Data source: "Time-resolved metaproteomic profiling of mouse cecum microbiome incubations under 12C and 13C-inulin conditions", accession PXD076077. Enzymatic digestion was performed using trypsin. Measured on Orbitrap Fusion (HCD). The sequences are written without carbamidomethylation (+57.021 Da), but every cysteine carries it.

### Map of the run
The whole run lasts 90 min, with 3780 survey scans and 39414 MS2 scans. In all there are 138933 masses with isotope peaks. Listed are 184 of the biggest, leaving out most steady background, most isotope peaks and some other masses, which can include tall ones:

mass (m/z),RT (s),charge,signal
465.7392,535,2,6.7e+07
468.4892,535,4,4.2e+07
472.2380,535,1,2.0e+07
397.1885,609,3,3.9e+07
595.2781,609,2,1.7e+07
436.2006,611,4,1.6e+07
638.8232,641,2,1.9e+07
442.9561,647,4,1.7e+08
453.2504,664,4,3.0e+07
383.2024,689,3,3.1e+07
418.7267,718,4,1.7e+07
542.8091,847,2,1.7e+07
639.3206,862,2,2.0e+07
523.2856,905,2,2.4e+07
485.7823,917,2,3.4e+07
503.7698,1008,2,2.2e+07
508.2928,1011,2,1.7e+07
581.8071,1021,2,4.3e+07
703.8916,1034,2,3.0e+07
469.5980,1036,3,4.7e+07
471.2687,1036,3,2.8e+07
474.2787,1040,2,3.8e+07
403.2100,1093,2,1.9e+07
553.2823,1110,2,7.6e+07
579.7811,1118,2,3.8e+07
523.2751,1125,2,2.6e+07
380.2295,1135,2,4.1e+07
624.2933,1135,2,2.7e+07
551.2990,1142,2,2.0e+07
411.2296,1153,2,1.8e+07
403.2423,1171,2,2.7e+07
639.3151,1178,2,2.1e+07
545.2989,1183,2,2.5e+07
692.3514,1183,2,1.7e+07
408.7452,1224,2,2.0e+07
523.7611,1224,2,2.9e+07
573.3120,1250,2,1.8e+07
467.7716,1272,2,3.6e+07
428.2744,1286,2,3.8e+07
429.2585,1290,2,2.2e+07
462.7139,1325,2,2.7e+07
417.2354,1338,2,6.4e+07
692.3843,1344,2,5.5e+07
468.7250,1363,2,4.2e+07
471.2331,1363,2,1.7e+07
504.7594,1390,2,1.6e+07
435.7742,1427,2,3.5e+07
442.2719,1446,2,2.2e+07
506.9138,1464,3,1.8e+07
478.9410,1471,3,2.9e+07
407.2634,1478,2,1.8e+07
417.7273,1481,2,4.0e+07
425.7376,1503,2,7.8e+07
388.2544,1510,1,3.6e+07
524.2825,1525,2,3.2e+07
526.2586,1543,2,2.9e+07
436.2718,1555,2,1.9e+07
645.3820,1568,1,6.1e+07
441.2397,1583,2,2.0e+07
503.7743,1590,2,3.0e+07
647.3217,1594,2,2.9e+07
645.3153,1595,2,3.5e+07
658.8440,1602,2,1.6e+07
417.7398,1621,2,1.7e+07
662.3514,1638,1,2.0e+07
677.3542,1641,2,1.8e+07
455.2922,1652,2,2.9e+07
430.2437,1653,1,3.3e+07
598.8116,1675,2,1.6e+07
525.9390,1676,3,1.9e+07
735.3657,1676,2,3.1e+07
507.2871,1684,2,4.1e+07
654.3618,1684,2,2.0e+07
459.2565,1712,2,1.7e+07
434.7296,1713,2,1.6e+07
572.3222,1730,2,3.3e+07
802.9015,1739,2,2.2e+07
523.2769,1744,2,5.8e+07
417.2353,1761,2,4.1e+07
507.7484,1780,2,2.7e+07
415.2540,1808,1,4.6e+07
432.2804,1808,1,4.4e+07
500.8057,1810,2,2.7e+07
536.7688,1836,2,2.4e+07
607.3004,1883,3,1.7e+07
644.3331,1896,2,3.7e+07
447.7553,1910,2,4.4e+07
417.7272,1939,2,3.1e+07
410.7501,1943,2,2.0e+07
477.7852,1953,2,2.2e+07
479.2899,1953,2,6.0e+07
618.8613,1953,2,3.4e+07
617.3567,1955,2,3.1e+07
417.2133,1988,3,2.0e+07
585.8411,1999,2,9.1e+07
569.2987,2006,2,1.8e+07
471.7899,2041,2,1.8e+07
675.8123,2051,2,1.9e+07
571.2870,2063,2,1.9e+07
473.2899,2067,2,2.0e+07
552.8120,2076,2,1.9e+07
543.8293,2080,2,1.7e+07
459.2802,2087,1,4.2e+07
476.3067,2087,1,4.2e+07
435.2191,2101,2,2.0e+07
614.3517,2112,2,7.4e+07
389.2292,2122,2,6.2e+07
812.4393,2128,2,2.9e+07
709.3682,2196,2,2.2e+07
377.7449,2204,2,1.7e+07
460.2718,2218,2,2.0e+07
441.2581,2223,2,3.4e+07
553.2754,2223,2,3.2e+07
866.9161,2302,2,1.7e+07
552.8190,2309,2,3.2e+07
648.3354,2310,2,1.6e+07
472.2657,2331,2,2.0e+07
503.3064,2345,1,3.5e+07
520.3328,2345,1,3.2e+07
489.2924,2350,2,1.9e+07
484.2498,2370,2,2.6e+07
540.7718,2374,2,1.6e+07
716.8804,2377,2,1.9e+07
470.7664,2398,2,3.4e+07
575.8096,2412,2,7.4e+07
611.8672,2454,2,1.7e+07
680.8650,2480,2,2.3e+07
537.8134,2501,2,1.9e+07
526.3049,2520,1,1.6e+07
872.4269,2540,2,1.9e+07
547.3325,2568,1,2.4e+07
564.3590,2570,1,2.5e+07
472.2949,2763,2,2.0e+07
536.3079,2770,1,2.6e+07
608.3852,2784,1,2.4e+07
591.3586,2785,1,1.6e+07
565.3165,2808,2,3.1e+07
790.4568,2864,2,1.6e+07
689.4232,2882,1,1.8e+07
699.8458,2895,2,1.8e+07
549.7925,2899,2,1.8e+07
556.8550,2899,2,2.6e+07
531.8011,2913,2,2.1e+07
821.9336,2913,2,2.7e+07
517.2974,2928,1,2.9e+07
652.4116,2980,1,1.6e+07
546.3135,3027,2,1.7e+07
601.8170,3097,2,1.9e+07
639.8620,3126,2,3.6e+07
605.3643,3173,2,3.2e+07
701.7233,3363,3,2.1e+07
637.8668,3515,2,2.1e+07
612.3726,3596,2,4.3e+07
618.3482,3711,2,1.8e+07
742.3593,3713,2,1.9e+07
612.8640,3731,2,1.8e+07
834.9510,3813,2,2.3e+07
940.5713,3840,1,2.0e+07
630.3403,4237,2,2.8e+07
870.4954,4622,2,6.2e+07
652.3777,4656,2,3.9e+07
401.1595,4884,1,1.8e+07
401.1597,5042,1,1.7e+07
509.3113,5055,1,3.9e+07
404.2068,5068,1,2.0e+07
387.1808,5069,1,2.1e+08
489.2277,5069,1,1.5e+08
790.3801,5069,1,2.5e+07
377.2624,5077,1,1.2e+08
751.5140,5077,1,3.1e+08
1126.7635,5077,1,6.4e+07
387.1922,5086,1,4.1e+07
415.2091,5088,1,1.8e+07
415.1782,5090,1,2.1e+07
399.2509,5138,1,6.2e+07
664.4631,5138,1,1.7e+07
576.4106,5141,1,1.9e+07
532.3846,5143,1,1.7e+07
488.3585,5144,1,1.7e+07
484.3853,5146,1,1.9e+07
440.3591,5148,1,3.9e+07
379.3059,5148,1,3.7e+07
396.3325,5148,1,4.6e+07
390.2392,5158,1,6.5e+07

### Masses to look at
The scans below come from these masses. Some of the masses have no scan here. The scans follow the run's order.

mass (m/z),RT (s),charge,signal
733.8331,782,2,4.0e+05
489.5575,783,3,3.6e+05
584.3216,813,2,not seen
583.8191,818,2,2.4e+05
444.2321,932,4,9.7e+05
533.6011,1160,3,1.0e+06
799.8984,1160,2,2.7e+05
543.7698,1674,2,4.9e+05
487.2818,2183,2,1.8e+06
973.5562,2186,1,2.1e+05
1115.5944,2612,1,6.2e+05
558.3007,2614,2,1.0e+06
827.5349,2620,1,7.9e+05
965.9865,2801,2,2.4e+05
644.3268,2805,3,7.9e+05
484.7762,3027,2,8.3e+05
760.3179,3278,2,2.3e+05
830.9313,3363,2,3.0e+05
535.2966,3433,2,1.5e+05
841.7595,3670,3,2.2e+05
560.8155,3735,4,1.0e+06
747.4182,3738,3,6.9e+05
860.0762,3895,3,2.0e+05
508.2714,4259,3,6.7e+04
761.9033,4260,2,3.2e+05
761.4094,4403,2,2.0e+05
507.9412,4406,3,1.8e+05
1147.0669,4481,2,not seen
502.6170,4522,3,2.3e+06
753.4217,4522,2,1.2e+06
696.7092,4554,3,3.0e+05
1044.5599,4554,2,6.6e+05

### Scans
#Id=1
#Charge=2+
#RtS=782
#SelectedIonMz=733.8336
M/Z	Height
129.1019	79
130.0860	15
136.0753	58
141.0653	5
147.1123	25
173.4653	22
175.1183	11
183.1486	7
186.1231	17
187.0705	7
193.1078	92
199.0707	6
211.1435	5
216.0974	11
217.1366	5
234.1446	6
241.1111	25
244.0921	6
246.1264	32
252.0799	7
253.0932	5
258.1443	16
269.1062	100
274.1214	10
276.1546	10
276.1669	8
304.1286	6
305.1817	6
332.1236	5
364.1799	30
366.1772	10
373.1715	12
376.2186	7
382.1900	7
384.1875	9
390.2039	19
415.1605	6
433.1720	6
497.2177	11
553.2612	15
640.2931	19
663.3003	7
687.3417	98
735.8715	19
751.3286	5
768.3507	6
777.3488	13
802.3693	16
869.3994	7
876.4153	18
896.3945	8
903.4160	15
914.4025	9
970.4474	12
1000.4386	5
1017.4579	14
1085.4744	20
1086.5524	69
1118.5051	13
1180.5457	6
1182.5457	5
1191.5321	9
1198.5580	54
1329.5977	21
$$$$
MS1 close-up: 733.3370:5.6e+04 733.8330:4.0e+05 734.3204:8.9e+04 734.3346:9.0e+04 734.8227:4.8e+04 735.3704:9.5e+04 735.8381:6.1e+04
Peak assignments:
129.1019	y1-H2O
130.0860	y1-NH3
136.0753	Imm-Y
147.1123	y1
216.0974	int. QS
241.1111	a2
244.0921	int. NE
258.1443	y2-H2O
269.1062	b2
276.1546	y2
364.1799	b3-H2O
373.1715	y3-NH3
382.1900	b3
497.2177	b4
553.2612	y4
640.2931	y5
751.3286	y6-NH3
768.3507	y6
869.3994	y7
896.3945	b8-H2O
914.4025	b8
970.4474	y8
1085.4744	y9
1180.5457	y10-H2O
1198.5580	y10
1329.5977	y11
Proposed peptide: HMLDTTQSYNEK
How sure: 99%

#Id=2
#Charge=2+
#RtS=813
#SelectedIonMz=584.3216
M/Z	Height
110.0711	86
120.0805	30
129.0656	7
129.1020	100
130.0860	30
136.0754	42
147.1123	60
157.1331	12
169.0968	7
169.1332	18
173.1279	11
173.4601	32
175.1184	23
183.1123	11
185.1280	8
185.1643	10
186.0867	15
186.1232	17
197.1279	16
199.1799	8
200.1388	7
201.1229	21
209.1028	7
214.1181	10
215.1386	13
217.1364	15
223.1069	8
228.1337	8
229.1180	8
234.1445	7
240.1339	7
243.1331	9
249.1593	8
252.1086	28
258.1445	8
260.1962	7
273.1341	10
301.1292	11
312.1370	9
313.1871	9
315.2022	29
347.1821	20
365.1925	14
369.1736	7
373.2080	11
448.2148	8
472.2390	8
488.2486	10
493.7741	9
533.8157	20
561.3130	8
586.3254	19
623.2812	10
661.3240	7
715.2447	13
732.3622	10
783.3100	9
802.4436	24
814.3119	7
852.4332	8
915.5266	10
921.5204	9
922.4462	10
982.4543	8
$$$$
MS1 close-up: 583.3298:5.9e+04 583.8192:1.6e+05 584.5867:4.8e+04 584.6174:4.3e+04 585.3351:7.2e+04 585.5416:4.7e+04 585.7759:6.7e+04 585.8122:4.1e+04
Peak assignments:
110.0711	Imm-H
129.1020	y1-H2O
130.0860	y1-NH3
136.0754	Imm-Y
147.1123	y1
200.1388	y2-H2O
201.1229	y2-NH3
252.1086	b2
315.2022	y3
347.1821	b3-H2O
365.1925	b3
488.2486	int. PVYQ
561.3130	b5
802.4436	y7
852.4332	b7
915.5266	y8
Proposed peptide: HNLPVYQPAK isolated at M+1
How sure: 99%

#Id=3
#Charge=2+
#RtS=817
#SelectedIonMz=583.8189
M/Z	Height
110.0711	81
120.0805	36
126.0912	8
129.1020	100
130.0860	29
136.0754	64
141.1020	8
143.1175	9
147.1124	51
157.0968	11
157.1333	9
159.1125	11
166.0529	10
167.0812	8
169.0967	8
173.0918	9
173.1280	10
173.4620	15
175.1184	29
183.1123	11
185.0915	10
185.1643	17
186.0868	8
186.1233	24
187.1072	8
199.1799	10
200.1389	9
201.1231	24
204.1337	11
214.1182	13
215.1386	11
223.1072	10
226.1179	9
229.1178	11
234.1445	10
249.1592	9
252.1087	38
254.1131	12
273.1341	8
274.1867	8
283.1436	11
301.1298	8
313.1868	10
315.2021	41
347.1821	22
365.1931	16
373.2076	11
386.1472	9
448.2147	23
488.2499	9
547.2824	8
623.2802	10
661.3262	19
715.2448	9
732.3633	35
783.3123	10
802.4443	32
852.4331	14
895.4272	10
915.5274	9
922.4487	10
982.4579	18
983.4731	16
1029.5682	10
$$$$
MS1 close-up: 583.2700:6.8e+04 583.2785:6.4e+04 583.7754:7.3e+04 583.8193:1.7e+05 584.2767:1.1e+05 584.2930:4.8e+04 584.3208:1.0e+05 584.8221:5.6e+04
Peak assignments:
110.0711	Imm-H
129.1020	y1-H2O
130.0860	y1-NH3
136.0754	Imm-Y
147.1124	y1
200.1389	y2-H2O
201.1231	y2-NH3
252.1087	b2
315.2021	y3
347.1821	b3-H2O
365.1931	b3
488.2499	int. PVYQ
802.4443	y7
852.4331	b7
915.5274	y8
1029.5682	y9
Proposed peptide: HNLPVYQPAK
How sure: 85%

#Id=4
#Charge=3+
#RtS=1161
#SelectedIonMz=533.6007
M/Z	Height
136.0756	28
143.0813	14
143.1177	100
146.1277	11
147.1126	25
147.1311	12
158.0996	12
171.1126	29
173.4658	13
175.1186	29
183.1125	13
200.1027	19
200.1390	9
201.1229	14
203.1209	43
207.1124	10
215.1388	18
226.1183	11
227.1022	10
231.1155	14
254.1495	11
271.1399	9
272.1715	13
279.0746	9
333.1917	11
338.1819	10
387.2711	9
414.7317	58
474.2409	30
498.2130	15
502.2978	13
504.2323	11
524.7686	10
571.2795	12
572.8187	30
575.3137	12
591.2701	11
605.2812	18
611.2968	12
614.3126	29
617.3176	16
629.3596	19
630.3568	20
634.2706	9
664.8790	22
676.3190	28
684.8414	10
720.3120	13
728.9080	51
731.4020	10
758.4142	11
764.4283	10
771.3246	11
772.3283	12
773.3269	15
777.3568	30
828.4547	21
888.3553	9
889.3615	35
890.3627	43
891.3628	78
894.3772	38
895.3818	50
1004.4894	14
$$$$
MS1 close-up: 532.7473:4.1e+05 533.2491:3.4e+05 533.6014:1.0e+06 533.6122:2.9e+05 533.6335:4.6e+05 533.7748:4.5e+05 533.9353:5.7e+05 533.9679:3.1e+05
Peak assignments:
175.1186	y1
203.1209	a2
231.1155	b2
474.2409	y4
571.2795	y10^2
605.2812	y5
611.2968	b11-H2O^2
676.3190	y6
684.8414	y12^2
1004.4894	y9
Proposed peptide: MVVQHNLTAMNANR
How sure: 99%

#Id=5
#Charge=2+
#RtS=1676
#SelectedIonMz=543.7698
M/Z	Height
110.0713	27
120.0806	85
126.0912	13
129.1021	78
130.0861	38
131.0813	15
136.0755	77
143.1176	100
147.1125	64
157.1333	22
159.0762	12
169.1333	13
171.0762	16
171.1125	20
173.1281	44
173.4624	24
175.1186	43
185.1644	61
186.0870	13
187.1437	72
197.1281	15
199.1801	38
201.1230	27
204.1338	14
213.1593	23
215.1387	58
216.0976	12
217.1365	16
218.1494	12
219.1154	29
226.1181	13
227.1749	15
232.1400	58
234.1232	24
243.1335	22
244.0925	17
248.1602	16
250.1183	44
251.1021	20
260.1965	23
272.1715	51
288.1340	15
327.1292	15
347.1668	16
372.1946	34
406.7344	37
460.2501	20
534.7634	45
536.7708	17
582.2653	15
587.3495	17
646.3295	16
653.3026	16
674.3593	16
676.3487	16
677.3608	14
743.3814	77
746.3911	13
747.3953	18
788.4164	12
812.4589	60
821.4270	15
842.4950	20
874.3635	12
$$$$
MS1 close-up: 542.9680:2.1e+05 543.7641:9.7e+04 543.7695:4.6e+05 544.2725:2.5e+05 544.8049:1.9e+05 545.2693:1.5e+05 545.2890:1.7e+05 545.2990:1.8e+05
Peak assignments:
175.1186	y1
186.0870	b2
232.1400	y2
327.1292	b4-NH3
347.1668	y3
372.1946	y6^2
460.2501	y4
534.7634	precursor-H2O^2
646.3295	y5
743.3814	y6
Proposed peptide: QGGTPWLDGR
How sure: 99%

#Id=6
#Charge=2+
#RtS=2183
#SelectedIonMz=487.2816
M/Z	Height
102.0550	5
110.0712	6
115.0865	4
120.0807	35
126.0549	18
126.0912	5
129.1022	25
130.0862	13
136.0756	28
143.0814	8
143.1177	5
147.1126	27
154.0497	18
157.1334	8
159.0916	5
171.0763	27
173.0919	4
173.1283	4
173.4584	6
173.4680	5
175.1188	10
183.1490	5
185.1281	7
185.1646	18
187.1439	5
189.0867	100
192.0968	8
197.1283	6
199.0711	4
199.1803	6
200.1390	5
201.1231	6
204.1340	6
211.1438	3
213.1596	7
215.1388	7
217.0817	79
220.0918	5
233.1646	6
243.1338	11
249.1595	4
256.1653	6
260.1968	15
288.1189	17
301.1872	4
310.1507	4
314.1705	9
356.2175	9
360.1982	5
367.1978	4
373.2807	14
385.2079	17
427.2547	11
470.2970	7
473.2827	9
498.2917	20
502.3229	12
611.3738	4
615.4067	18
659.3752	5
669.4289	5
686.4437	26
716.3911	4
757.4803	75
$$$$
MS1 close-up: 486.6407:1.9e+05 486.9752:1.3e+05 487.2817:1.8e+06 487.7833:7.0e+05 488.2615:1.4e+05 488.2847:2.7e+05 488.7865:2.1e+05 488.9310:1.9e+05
Peak assignments:
102.0550	Imm-E
115.0865	int. AA-CO
129.1022	y1-H2O
130.0862	y1-NH3
143.0814	int. AA
147.1126	y1
157.1334	int. AL-CO
185.1281	int. AL
189.0867	a2
199.0711	b2-H2O
215.1388	int. LE-CO
217.0817	b2
243.1338	int. LE
256.1653	int. AAL
260.1968	y2
288.1189	b3
314.1705	int. ALE
356.2175	int. LEL
373.2807	y3
385.2079	int. EAAL
427.2547	int. ALEL
502.3229	y4
615.4067	y5
686.4437	y6
757.4803	y7
Proposed peptide: SEAALELIK
How sure: 95%

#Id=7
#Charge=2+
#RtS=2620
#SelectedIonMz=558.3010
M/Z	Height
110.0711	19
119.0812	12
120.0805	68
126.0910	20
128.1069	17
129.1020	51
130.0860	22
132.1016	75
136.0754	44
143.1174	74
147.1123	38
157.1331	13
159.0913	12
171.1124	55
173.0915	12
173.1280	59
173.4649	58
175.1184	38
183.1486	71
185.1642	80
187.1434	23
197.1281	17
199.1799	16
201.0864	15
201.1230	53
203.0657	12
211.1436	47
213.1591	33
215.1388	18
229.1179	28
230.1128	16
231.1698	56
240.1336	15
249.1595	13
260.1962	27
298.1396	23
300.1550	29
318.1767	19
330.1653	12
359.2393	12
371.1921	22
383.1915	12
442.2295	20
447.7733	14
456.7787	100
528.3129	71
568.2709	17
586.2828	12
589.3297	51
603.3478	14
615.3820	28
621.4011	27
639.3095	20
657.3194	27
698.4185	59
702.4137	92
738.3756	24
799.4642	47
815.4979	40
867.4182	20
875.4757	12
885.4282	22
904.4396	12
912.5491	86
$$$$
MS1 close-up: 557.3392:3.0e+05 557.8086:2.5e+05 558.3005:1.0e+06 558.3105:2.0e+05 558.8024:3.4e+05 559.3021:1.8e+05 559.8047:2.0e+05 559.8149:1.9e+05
Peak assignments:
132.1016	y1
143.1174	a2
171.1124	b2
213.1591	y2-H2O
231.1698	y2
300.1550	b3
330.1653	int. TVE
371.1921	b4
442.2295	b5
639.3095	b8-H2O
657.3194	b8
738.3756	b9-H2O
867.4182	b10-H2O
885.4282	b10
Proposed peptide: AVEAAGGTVEVI
How sure: 99%

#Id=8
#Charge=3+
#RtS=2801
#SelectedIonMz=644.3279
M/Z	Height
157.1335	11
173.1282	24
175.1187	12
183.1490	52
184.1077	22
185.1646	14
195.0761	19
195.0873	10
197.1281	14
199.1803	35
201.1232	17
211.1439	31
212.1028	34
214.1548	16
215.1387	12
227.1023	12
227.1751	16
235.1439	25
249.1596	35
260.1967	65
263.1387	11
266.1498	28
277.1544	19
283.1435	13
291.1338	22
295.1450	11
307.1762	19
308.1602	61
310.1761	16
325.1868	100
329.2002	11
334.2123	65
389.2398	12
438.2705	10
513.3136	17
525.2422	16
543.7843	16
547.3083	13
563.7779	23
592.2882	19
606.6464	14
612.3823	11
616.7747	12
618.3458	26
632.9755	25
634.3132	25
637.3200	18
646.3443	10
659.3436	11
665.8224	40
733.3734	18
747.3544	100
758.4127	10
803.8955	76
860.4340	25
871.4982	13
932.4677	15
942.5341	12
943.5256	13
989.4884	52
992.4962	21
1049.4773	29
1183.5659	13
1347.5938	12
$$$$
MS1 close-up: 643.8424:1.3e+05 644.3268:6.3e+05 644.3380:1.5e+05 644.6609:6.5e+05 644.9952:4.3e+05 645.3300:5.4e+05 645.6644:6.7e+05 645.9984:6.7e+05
Peak assignments:
183.1490	int. PI-CO
184.1077	a2
195.0761	b2-NH3
195.0873	int. GH
199.1803	int. II-CO
211.1439	int. PI
212.1028	b2
227.1751	int. II
249.1596	int. IY-CO
260.1967	y2
277.1544	int. IY
307.1762	b3-H2O
308.1602	b3-NH3
325.1868	b3
389.2398	y3
438.2705	b4
547.3083	y5
563.7779	y11^2
592.2882	y12^2
618.3458	y6
665.8224	y13^2
733.3734	y7
747.3544	y14^2
803.8955	y15^2
860.4340	y16^2
932.4677	y9
989.4884	y10
1183.5659	y12
Proposed peptide: NPIIYFGHGAQDASAELK
How sure: 99%

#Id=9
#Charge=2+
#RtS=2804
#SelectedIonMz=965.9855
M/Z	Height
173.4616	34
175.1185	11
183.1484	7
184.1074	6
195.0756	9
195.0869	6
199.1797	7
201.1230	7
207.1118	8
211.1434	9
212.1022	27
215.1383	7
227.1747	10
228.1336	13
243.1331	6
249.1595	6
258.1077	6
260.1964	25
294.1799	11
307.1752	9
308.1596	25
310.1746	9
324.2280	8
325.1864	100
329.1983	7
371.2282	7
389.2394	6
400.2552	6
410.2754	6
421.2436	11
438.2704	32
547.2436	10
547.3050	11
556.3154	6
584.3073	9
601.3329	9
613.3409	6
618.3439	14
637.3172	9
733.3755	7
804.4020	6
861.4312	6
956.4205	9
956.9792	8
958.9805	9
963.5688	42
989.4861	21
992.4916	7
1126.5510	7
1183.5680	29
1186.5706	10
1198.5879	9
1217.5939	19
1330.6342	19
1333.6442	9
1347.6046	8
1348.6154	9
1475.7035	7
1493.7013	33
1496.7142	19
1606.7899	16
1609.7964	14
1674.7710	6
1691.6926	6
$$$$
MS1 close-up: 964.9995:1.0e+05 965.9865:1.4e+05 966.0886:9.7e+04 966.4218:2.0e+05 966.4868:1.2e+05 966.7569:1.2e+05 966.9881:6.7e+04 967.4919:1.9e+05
The same neutral mass as scan 8, at another charge and at about the same time. The peaks in common include scan 8's b4, y2, y3, y5, y6, y7, y10 and y12.
Peak assignments:
183.1484	int. PI-CO
184.1074	a2
195.0756	b2-NH3
195.0869	int. GH
199.1797	int. II-CO
211.1434	int. PI
212.1022	b2
215.1383	int. EL-CO
227.1747	int. II
243.1331	int. EL
260.1964	y2
307.1752	b3-H2O
308.1596	b3-NH3
324.2280	int. PII
325.1864	b3
371.2282	y3-H2O
389.2394	y3
410.2754	a4
421.2436	b4-NH3
438.2704	b4
547.3050	y5
584.3073	b5-NH3
601.3329	b5
618.3439	y6
733.3755	y7
861.4312	y8
956.9792	precursor-H2O^2
989.4861	y10
1126.5510	y11
1183.5680	y12
1198.5879	b11
1330.6342	y13
1475.7035	y14-H2O
1493.7013	y14
1606.7899	y15
Proposed peptide: NPIIYFGHGAQDASAELK
How sure: 99%

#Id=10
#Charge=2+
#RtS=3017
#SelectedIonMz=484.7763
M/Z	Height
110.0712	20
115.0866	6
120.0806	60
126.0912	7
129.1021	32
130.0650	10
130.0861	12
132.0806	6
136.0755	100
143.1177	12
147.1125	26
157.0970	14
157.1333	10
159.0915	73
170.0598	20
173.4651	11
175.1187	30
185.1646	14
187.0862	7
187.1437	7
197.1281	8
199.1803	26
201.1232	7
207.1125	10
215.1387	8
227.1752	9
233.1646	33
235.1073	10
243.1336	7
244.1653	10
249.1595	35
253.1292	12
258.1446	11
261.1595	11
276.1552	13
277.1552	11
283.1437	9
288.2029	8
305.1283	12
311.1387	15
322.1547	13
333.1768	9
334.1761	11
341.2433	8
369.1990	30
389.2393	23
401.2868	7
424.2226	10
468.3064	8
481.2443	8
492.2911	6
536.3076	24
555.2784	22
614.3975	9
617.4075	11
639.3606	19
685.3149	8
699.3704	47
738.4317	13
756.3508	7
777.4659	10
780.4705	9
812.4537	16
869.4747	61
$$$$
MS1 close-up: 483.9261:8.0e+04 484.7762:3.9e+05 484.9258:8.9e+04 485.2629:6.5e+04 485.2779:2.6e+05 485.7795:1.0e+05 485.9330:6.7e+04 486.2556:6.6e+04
Peak assignments:
120.0806	Imm-F
129.1021	a2
130.0861	y1-NH3
136.0755	Imm-Y
147.1125	y1
157.0970	b2
258.1446	y2-H2O
276.1552	y2
334.1761	int. GIY
389.2393	y3
424.2226	int. IYF
481.2443	int. GIYF
536.3076	y4
699.3704	y5
812.4537	y6
869.4747	y7
Proposed peptide: VGIYFLEK
How sure: 99%

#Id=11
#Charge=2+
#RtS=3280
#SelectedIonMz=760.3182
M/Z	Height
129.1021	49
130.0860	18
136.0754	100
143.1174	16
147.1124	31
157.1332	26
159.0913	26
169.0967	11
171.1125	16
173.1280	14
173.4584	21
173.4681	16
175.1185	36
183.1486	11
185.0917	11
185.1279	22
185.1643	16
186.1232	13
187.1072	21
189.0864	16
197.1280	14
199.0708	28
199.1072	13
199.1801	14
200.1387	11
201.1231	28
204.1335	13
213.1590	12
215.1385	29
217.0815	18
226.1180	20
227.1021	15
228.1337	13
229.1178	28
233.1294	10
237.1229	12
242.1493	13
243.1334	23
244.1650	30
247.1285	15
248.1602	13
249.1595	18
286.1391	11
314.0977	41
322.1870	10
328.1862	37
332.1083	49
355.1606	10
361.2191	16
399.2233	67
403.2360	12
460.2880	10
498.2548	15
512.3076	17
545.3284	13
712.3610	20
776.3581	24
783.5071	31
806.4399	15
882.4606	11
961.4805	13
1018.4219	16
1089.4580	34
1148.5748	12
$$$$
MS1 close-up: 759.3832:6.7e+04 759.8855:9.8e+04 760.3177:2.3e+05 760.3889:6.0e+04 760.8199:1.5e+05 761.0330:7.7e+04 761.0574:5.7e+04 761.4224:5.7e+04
Peak assignments:
129.1021	y1-H2O
130.0860	y1-NH3
136.0754	Imm-Y
147.1124	y1
189.0864	a2
199.0708	b2-H2O
217.0815	b2
248.1602	y2
286.1391	int. DVA
314.0977	b3-H2O
332.1083	b3
498.2548	y4
1018.4219	y8
1089.4580	y9
Proposed peptide: DTDVAEEMMSYTK
How sure: 99%

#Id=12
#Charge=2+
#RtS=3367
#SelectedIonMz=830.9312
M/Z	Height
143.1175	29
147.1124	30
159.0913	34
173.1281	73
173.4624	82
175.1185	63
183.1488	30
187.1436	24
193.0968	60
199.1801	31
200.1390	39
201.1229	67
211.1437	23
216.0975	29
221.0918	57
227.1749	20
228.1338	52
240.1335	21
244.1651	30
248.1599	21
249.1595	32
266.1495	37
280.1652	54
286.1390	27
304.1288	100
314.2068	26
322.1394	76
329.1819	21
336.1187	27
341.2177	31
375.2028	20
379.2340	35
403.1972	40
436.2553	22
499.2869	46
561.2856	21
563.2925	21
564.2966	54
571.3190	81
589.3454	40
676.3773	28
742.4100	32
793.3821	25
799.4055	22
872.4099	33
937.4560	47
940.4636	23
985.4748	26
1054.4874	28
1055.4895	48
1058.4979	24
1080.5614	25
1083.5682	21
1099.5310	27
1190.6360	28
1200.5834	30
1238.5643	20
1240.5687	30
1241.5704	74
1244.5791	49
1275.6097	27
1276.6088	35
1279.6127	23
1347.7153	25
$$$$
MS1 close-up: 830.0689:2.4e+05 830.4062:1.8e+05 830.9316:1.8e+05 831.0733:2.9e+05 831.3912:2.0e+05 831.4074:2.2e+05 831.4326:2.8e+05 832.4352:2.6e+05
Peak assignments: none made
Proposed peptide: not identified

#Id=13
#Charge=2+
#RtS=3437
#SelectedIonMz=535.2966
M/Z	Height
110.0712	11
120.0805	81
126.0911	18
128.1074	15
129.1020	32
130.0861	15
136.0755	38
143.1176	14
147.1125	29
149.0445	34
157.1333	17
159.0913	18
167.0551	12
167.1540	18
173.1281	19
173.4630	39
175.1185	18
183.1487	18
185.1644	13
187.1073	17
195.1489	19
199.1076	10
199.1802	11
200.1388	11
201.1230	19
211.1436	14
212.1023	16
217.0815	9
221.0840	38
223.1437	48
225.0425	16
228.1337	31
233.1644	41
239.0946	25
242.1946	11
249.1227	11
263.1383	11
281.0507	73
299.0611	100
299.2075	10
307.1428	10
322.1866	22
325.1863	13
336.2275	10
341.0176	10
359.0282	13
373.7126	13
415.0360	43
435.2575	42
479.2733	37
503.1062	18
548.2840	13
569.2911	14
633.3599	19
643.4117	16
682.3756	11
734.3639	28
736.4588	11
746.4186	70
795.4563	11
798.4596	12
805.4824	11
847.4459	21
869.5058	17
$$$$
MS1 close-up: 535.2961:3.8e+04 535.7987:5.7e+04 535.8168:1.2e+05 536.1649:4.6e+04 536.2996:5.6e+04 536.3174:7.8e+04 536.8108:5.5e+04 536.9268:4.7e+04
Peak assignments: none made
Proposed peptide: not identified

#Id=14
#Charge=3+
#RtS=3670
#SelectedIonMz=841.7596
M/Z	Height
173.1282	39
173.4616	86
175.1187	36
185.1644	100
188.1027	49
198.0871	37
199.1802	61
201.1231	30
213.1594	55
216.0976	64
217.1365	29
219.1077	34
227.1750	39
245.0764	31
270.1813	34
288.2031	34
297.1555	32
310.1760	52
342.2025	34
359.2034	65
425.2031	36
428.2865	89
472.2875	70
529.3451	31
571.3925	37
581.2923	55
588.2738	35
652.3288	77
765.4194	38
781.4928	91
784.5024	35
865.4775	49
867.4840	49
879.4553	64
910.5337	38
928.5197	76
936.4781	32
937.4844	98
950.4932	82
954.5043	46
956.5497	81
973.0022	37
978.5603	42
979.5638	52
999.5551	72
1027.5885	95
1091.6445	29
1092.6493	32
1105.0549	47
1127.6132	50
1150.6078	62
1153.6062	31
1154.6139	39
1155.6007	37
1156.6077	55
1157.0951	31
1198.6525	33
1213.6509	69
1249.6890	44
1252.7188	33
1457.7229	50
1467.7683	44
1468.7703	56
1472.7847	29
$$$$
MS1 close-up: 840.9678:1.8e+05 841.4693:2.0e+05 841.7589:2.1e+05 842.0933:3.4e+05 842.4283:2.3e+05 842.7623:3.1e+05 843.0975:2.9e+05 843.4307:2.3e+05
Peak assignments:
310.1760	y2
425.2031	y3
581.2923	y5
652.3288	y6
765.4194	y7
879.4553	y8
950.4932	y9
1150.6078	y11
Proposed peptide: SPTTTDQDKEAVVSLANIAGVDYK isolated at M+1
How sure: 90%

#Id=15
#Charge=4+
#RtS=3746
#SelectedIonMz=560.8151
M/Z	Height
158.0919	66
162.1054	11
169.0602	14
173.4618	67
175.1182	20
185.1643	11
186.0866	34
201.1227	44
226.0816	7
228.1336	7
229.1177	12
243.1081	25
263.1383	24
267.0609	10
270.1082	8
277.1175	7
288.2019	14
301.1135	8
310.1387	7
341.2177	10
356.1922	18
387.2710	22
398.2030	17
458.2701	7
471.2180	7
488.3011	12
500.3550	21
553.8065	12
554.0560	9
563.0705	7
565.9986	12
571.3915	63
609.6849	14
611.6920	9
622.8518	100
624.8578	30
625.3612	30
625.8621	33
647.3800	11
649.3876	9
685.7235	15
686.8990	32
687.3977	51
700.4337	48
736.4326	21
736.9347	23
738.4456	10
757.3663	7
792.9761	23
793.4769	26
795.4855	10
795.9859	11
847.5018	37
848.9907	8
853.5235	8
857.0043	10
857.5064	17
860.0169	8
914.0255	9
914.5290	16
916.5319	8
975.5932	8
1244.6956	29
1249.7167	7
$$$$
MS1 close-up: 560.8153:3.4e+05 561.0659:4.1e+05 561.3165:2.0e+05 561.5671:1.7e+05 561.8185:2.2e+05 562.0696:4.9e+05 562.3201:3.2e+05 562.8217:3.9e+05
Peak assignments:
158.0919	a2
169.0602	b2-NH3
175.1182	y1
186.0866	b2
201.1227	int. DL-CO
228.1336	int. LN
229.1177	int. DL
243.1081	int. NQ
270.1082	int. PGD
277.1175	int. FE
288.2019	y2
301.1135	b3
341.2177	int. QLV
356.1922	int. LNQ
387.2710	y3
398.2030	int. KPGD
458.2701	y12^3
471.2180	int. DLNQ
488.3011	y8^2
500.3550	y4
571.3915	y5
609.6849	y16^3
622.8518	y11^2
647.3800	y17^3
685.7235	y18^3
686.8990	y12^2
687.3977	y12^2 13C
700.4337	y6
736.4326	y13^2
736.9347	y13^2 13C
792.9761	y14^2
793.4769	y14^2 13C
847.5018	y7
857.0043	y15^2
857.5064	y15^2 13C
914.0255	y16^2
914.5290	y16^2 13C
975.5932	y8
1244.6956	y11
Proposed peptide: NADLNQLVKPGDKFEALVLR
How sure: 99%

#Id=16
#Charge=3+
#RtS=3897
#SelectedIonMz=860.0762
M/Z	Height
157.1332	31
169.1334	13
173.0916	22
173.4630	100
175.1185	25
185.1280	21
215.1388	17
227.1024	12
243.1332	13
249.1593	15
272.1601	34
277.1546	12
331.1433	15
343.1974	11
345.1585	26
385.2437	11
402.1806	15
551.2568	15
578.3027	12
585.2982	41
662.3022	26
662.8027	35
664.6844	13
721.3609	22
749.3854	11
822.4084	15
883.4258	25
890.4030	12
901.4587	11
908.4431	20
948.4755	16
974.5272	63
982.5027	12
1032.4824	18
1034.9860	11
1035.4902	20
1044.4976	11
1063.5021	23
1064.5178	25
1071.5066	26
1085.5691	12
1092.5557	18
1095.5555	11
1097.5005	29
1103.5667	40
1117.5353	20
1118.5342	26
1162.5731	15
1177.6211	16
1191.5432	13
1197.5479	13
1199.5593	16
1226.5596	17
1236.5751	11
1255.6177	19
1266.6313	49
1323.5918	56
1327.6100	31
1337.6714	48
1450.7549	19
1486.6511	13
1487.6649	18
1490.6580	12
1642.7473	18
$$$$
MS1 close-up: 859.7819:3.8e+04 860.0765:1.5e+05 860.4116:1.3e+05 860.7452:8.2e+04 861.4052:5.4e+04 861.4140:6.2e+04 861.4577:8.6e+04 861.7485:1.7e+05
Peak assignments:
157.1332	a2
175.1185	y1
185.1280	b2
272.1601	int. TGL
331.1433	int. CGI
345.1585	b3
402.1806	b4
551.2568	y4
662.3022	y11^2
662.8027	y11^2 13C
721.3609	y6
822.4084	y7
890.4030	y15^2
1032.4824	y18^2
1071.5066	b20^2
1092.5557	b11
1097.5005	y9
1117.5353	y20^2
1197.5479	y21^2
1255.6177	b12
1323.5918	y11
1486.6511	y12
1487.6649	y12 13C
1642.7473	y14
Proposed peptide: LACGIGNIHGVYPEGW[Dioxidation]TGLNFDR
How sure: 90%

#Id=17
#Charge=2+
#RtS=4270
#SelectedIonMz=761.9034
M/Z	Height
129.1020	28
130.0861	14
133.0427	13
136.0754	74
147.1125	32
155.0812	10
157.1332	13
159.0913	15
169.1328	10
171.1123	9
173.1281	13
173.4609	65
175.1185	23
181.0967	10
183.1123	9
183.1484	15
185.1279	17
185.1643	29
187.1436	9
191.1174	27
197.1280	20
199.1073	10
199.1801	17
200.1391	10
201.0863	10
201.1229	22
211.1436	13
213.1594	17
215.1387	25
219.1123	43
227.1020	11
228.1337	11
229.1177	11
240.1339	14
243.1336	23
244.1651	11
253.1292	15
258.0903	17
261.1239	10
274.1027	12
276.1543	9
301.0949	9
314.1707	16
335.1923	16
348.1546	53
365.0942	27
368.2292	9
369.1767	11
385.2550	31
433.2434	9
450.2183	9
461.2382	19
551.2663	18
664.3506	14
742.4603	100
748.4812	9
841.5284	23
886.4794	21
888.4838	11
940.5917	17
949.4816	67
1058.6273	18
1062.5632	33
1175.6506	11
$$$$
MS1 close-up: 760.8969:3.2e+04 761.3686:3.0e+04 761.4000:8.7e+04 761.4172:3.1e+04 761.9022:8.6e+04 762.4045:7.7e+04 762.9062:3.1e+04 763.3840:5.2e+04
Peak assignments:
129.1020	y1-H2O
130.0861	y1-NH3
147.1125	y1
191.1174	a2
219.1123	b2
314.1707	int. AEL
335.1923	y3
348.1546	b3
433.2434	a4
450.2183	y4
461.2382	b4
551.2663	y5
664.3506	y6
949.4816	y9
1062.5632	y10
1175.6506	y11
Proposed peptide: FAELLGEVLTDSTK
How sure: 99%

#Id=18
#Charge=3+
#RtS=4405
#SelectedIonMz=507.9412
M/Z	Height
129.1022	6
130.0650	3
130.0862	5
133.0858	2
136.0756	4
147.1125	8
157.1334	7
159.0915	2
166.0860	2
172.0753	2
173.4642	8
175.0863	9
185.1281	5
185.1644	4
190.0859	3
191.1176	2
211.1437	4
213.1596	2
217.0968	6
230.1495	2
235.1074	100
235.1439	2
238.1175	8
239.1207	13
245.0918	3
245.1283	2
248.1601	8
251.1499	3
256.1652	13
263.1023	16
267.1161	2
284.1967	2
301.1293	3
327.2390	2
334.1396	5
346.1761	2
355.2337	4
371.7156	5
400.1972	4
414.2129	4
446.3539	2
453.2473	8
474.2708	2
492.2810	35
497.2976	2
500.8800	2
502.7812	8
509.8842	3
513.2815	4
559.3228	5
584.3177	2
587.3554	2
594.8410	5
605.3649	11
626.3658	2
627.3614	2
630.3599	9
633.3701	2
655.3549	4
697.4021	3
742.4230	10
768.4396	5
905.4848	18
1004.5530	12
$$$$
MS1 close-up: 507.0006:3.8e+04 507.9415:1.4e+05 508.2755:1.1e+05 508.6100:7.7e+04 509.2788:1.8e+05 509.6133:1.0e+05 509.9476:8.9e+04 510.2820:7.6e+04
Peak assignments:
129.1022	y1-H2O
130.0862	y1-NH3
136.0756	Imm-Y
147.1125	y1
157.1334	int. AI-CO
185.1281	int. AI
185.1644	int. IV-CO
211.1437	int. LP
213.1596	int. IV
230.1495	y2-H2O
235.1074	a2
245.0918	b2-H2O
245.1283	int. PF
248.1601	y2
251.1499	int. HL
256.1652	int. AAI
263.1023	b2
284.1967	int. AIV
301.1293	int. YH
334.1396	b3
346.1761	int. PFT
355.2337	int. AAIV
371.7156	y6^2
400.1972	int. VYH
414.2129	int. YHL
453.2473	y7^2
474.2708	y4-H2O
492.2810	y4
502.7812	y8^2
513.2815	int. IVYH
559.3228	y9^2
587.3554	y5-H2O
594.8410	y10^2
605.3649	y5
630.3599	y11^2
742.4230	y6
905.4848	y7
1004.5530	y8
Proposed peptide: DFAAIVYHLPFTK
How sure: 99%

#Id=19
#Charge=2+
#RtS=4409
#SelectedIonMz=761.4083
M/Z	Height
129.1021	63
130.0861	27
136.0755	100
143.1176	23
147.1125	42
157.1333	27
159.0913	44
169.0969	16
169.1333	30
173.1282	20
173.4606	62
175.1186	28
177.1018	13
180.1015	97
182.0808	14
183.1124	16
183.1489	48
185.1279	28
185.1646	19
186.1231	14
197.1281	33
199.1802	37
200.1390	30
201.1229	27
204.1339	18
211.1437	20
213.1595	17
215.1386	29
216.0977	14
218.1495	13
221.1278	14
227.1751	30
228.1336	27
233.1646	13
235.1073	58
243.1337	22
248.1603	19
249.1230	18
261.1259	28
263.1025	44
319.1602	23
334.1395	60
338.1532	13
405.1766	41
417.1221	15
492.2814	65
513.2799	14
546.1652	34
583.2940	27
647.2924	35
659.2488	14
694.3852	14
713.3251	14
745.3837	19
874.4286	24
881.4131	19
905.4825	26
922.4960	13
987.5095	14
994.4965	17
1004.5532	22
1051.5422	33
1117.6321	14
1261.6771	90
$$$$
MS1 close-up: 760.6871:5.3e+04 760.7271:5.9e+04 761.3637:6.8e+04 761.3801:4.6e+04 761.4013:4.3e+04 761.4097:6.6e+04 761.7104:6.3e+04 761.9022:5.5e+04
The same neutral mass as scan 18, in a different charge state and at about the same time. Recurring here: that scan's b2, b3, y1, y2, y4, y7 and y8.
Peak assignments:
129.1021	y1-H2O
130.0861	y1-NH3
136.0755	Imm-Y
147.1125	y1
235.1073	a2
248.1603	y2
263.1025	b2
334.1395	b3
405.1766	b4
492.2814	y4
513.2799	int. IVYH
905.4825	y7
1004.5532	y8
1117.6321	y9
Proposed peptide: DFAAIVYHLPFTK
How sure: 99%

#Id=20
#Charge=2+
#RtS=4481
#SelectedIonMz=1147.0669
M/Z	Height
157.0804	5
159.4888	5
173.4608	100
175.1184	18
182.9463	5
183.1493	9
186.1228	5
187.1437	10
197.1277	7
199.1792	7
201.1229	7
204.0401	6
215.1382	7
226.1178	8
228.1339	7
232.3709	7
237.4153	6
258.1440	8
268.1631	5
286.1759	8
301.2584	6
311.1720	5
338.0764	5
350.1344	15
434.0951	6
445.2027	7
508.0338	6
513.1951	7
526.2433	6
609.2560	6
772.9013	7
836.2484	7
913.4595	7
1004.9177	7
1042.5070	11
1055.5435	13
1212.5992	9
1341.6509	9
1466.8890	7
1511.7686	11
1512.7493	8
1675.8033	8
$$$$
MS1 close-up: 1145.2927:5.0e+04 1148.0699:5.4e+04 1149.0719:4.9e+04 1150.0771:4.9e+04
Peak assignments:
175.1184	y1
187.1437	a2
197.1277	b2-H2O
215.1382	b2
268.1631	b3-H2O
286.1759	b3
350.1344	int. GEY
913.4595	y7
1042.5070	y8
1212.5992	y10
1341.6509	y11
1511.7686	y13
Proposed peptide: TIAFGEYGLEAVESHWITNR
How sure: 90%

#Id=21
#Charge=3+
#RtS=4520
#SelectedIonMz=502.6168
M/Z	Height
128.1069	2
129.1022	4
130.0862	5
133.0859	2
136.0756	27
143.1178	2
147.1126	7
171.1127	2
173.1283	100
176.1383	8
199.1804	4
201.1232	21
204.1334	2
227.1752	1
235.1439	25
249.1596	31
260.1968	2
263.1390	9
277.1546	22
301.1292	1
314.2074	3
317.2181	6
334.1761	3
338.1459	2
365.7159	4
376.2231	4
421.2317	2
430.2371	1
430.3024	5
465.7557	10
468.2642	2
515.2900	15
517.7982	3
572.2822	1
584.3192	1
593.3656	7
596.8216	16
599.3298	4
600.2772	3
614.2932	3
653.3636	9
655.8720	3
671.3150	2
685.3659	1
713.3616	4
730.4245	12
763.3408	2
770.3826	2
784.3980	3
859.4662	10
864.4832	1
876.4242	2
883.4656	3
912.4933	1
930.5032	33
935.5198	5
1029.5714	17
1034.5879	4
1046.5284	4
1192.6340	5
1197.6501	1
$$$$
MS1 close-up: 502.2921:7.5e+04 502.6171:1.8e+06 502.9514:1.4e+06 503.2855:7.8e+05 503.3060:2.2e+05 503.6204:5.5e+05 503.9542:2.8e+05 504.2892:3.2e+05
Peak assignments:
129.1022	y1-H2O
130.0862	y1-NH3
136.0756	Imm-Y
143.1178	int. VA-CO
147.1126	y1
171.1127	int. VA
173.1283	a2
199.1804	int. LL-CO
201.1232	b2
227.1752	int. LL
235.1439	int. YV-CO
249.1596	int. LY-CO
260.1968	y2
263.1390	int. YV
277.1546	int. LY
301.1292	int. HY
314.2074	b3
317.2181	y3
334.1761	int. YVA
338.1459	int. AEH
365.7159	y6^2
376.2231	int. LYV
421.2317	y7-H2O^2
430.2371	y7^2
430.3024	y4
465.7557	y8^2
515.2900	y9^2
593.3656	y5
596.8216	y10^2
653.3636	y11^2
730.4245	y6
859.4662	y7
912.4933	y8-H2O
930.5032	y8
1029.5714	y9
1192.6340	y10
Proposed peptide: SLLYVAEHYLGLK
How sure: 99%

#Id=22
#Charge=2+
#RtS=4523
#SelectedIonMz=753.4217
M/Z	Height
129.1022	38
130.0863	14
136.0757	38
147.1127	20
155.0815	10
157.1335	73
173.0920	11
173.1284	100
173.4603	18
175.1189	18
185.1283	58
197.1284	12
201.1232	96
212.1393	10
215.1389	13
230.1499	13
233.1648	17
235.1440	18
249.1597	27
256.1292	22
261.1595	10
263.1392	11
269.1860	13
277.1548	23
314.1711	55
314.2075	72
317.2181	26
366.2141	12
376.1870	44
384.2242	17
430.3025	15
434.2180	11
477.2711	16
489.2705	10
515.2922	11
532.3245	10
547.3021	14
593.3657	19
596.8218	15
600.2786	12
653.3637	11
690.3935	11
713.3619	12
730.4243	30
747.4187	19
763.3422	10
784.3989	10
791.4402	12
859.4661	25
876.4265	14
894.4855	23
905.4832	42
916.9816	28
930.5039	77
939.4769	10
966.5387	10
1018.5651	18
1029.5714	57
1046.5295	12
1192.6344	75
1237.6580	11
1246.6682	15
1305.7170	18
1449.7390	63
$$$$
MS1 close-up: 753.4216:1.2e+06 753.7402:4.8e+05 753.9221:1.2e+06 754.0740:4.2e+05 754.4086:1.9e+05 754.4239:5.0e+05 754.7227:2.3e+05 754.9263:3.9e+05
Same neutral mass as scan 21, in a different charge state and at about the same time. Shared peaks include that scan's y6, y7, y8, y9, y9^2, y10, y10^2 and y11^2.
Peak assignments:
129.1022	y1-H2O
130.0863	y1-NH3
136.0757	Imm-Y
147.1127	y1
173.1284	a2
201.1232	b2
235.1440	int. YV-CO
249.1597	int. LY-CO
263.1392	int. YV
277.1548	int. LY
314.2075	b3
317.2181	y3
430.3025	y4
477.2711	b4
515.2922	y9^2
593.3657	y5
596.8218	y10^2
653.3637	y11^2
730.4243	y6
859.4661	y7
930.5039	y8
1029.5714	y9
1192.6344	y10
1305.7170	y11
Proposed peptide: SLLYVAEHYLGLK
How sure: 99%

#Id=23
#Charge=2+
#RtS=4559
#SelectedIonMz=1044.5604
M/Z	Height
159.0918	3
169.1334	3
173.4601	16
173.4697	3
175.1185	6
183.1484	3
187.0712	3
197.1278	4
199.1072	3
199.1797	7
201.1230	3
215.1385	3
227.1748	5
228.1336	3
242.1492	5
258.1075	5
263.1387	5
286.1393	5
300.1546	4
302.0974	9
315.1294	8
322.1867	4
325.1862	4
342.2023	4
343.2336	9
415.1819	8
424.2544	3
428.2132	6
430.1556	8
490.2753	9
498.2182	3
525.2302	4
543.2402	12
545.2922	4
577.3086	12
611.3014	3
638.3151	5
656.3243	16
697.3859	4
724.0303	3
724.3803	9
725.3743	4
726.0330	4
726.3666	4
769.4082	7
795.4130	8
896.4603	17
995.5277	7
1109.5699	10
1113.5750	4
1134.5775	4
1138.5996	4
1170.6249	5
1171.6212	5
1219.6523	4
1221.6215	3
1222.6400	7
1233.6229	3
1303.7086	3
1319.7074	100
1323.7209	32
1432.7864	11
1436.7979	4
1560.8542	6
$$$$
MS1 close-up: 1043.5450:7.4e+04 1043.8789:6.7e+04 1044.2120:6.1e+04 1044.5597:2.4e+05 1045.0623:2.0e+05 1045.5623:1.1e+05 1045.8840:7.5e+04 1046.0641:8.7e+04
Peak assignments:
175.1185	y1
187.0712	int. GE
199.1797	a2
201.1230	int. VT
227.1748	b2
228.1336	int. IN
242.1492	int. QL
258.1075	int. EQ
286.1393	int. LDG
302.0974	int. DGE
315.1294	int. GEQ
322.1867	y2
325.1862	int. PIN
342.2023	b3
415.1819	int. LDGE
424.2544	int. PINV
428.2132	int. GEQL
430.1556	int. DGEQ
490.2753	y4
577.3086	y5
638.3151	b6-H2O
656.3243	b6
724.3803	y6
769.4082	b7
795.4130	y7
896.4603	y8
995.5277	y9
1109.5699	y10
1319.7074	y12
1432.7864	y13
1560.8542	y14
Proposed peptide: ILDGEQLPINVTAFSPAFR
How sure: 99%

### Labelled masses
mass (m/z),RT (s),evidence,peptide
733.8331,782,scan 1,HMLDTTQSYNEK
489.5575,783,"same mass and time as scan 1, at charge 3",HMLDTTQSYNEK
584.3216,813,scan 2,HNLPVYQPAK isolated at M+1
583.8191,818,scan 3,HNLPVYQPAK
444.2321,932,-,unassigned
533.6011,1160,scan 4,MVVQHNLTAMNANR
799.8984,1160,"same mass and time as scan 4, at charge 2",MVVQHNLTAMNANR
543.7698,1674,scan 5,QGGTPWLDGR
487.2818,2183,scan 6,SEAALELIK
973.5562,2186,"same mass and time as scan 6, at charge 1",SEAALELIK
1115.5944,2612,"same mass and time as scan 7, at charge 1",AVEAAGGTVEVI
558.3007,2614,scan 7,AVEAAGGTVEVI
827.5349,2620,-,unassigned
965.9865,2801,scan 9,NPIIYFGHGAQDASAELK
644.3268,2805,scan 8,NPIIYFGHGAQDASAELK
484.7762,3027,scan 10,VGIYFLEK
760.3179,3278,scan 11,DTDVAEEMMSYTK
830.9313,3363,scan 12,unassigned
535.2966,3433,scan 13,unassigned
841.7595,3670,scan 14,SPTTTDQDKEAVVSLANIAGVDYK isolated at M+1
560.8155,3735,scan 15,NADLNQLVKPGDKFEALVLR
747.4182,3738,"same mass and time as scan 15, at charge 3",NADLNQLVKPGDKFEALVLR
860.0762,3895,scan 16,LACGIGNIHGVYPEGW[Dioxidation]TGLNFDR
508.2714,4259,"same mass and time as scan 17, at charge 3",FAELLGEVLTDSTK
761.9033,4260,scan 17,FAELLGEVLTDSTK
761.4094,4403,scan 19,DFAAIVYHLPFTK
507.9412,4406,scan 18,DFAAIVYHLPFTK
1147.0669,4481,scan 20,TIAFGEYGLEAVESHWITNR
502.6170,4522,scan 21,SLLYVAEHYLGLK
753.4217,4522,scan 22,SLLYVAEHYLGLK
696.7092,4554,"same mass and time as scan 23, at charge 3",ILDGEQLPINVTAFSPAFR
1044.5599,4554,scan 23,ILDGEQLPINVTAFSPAFR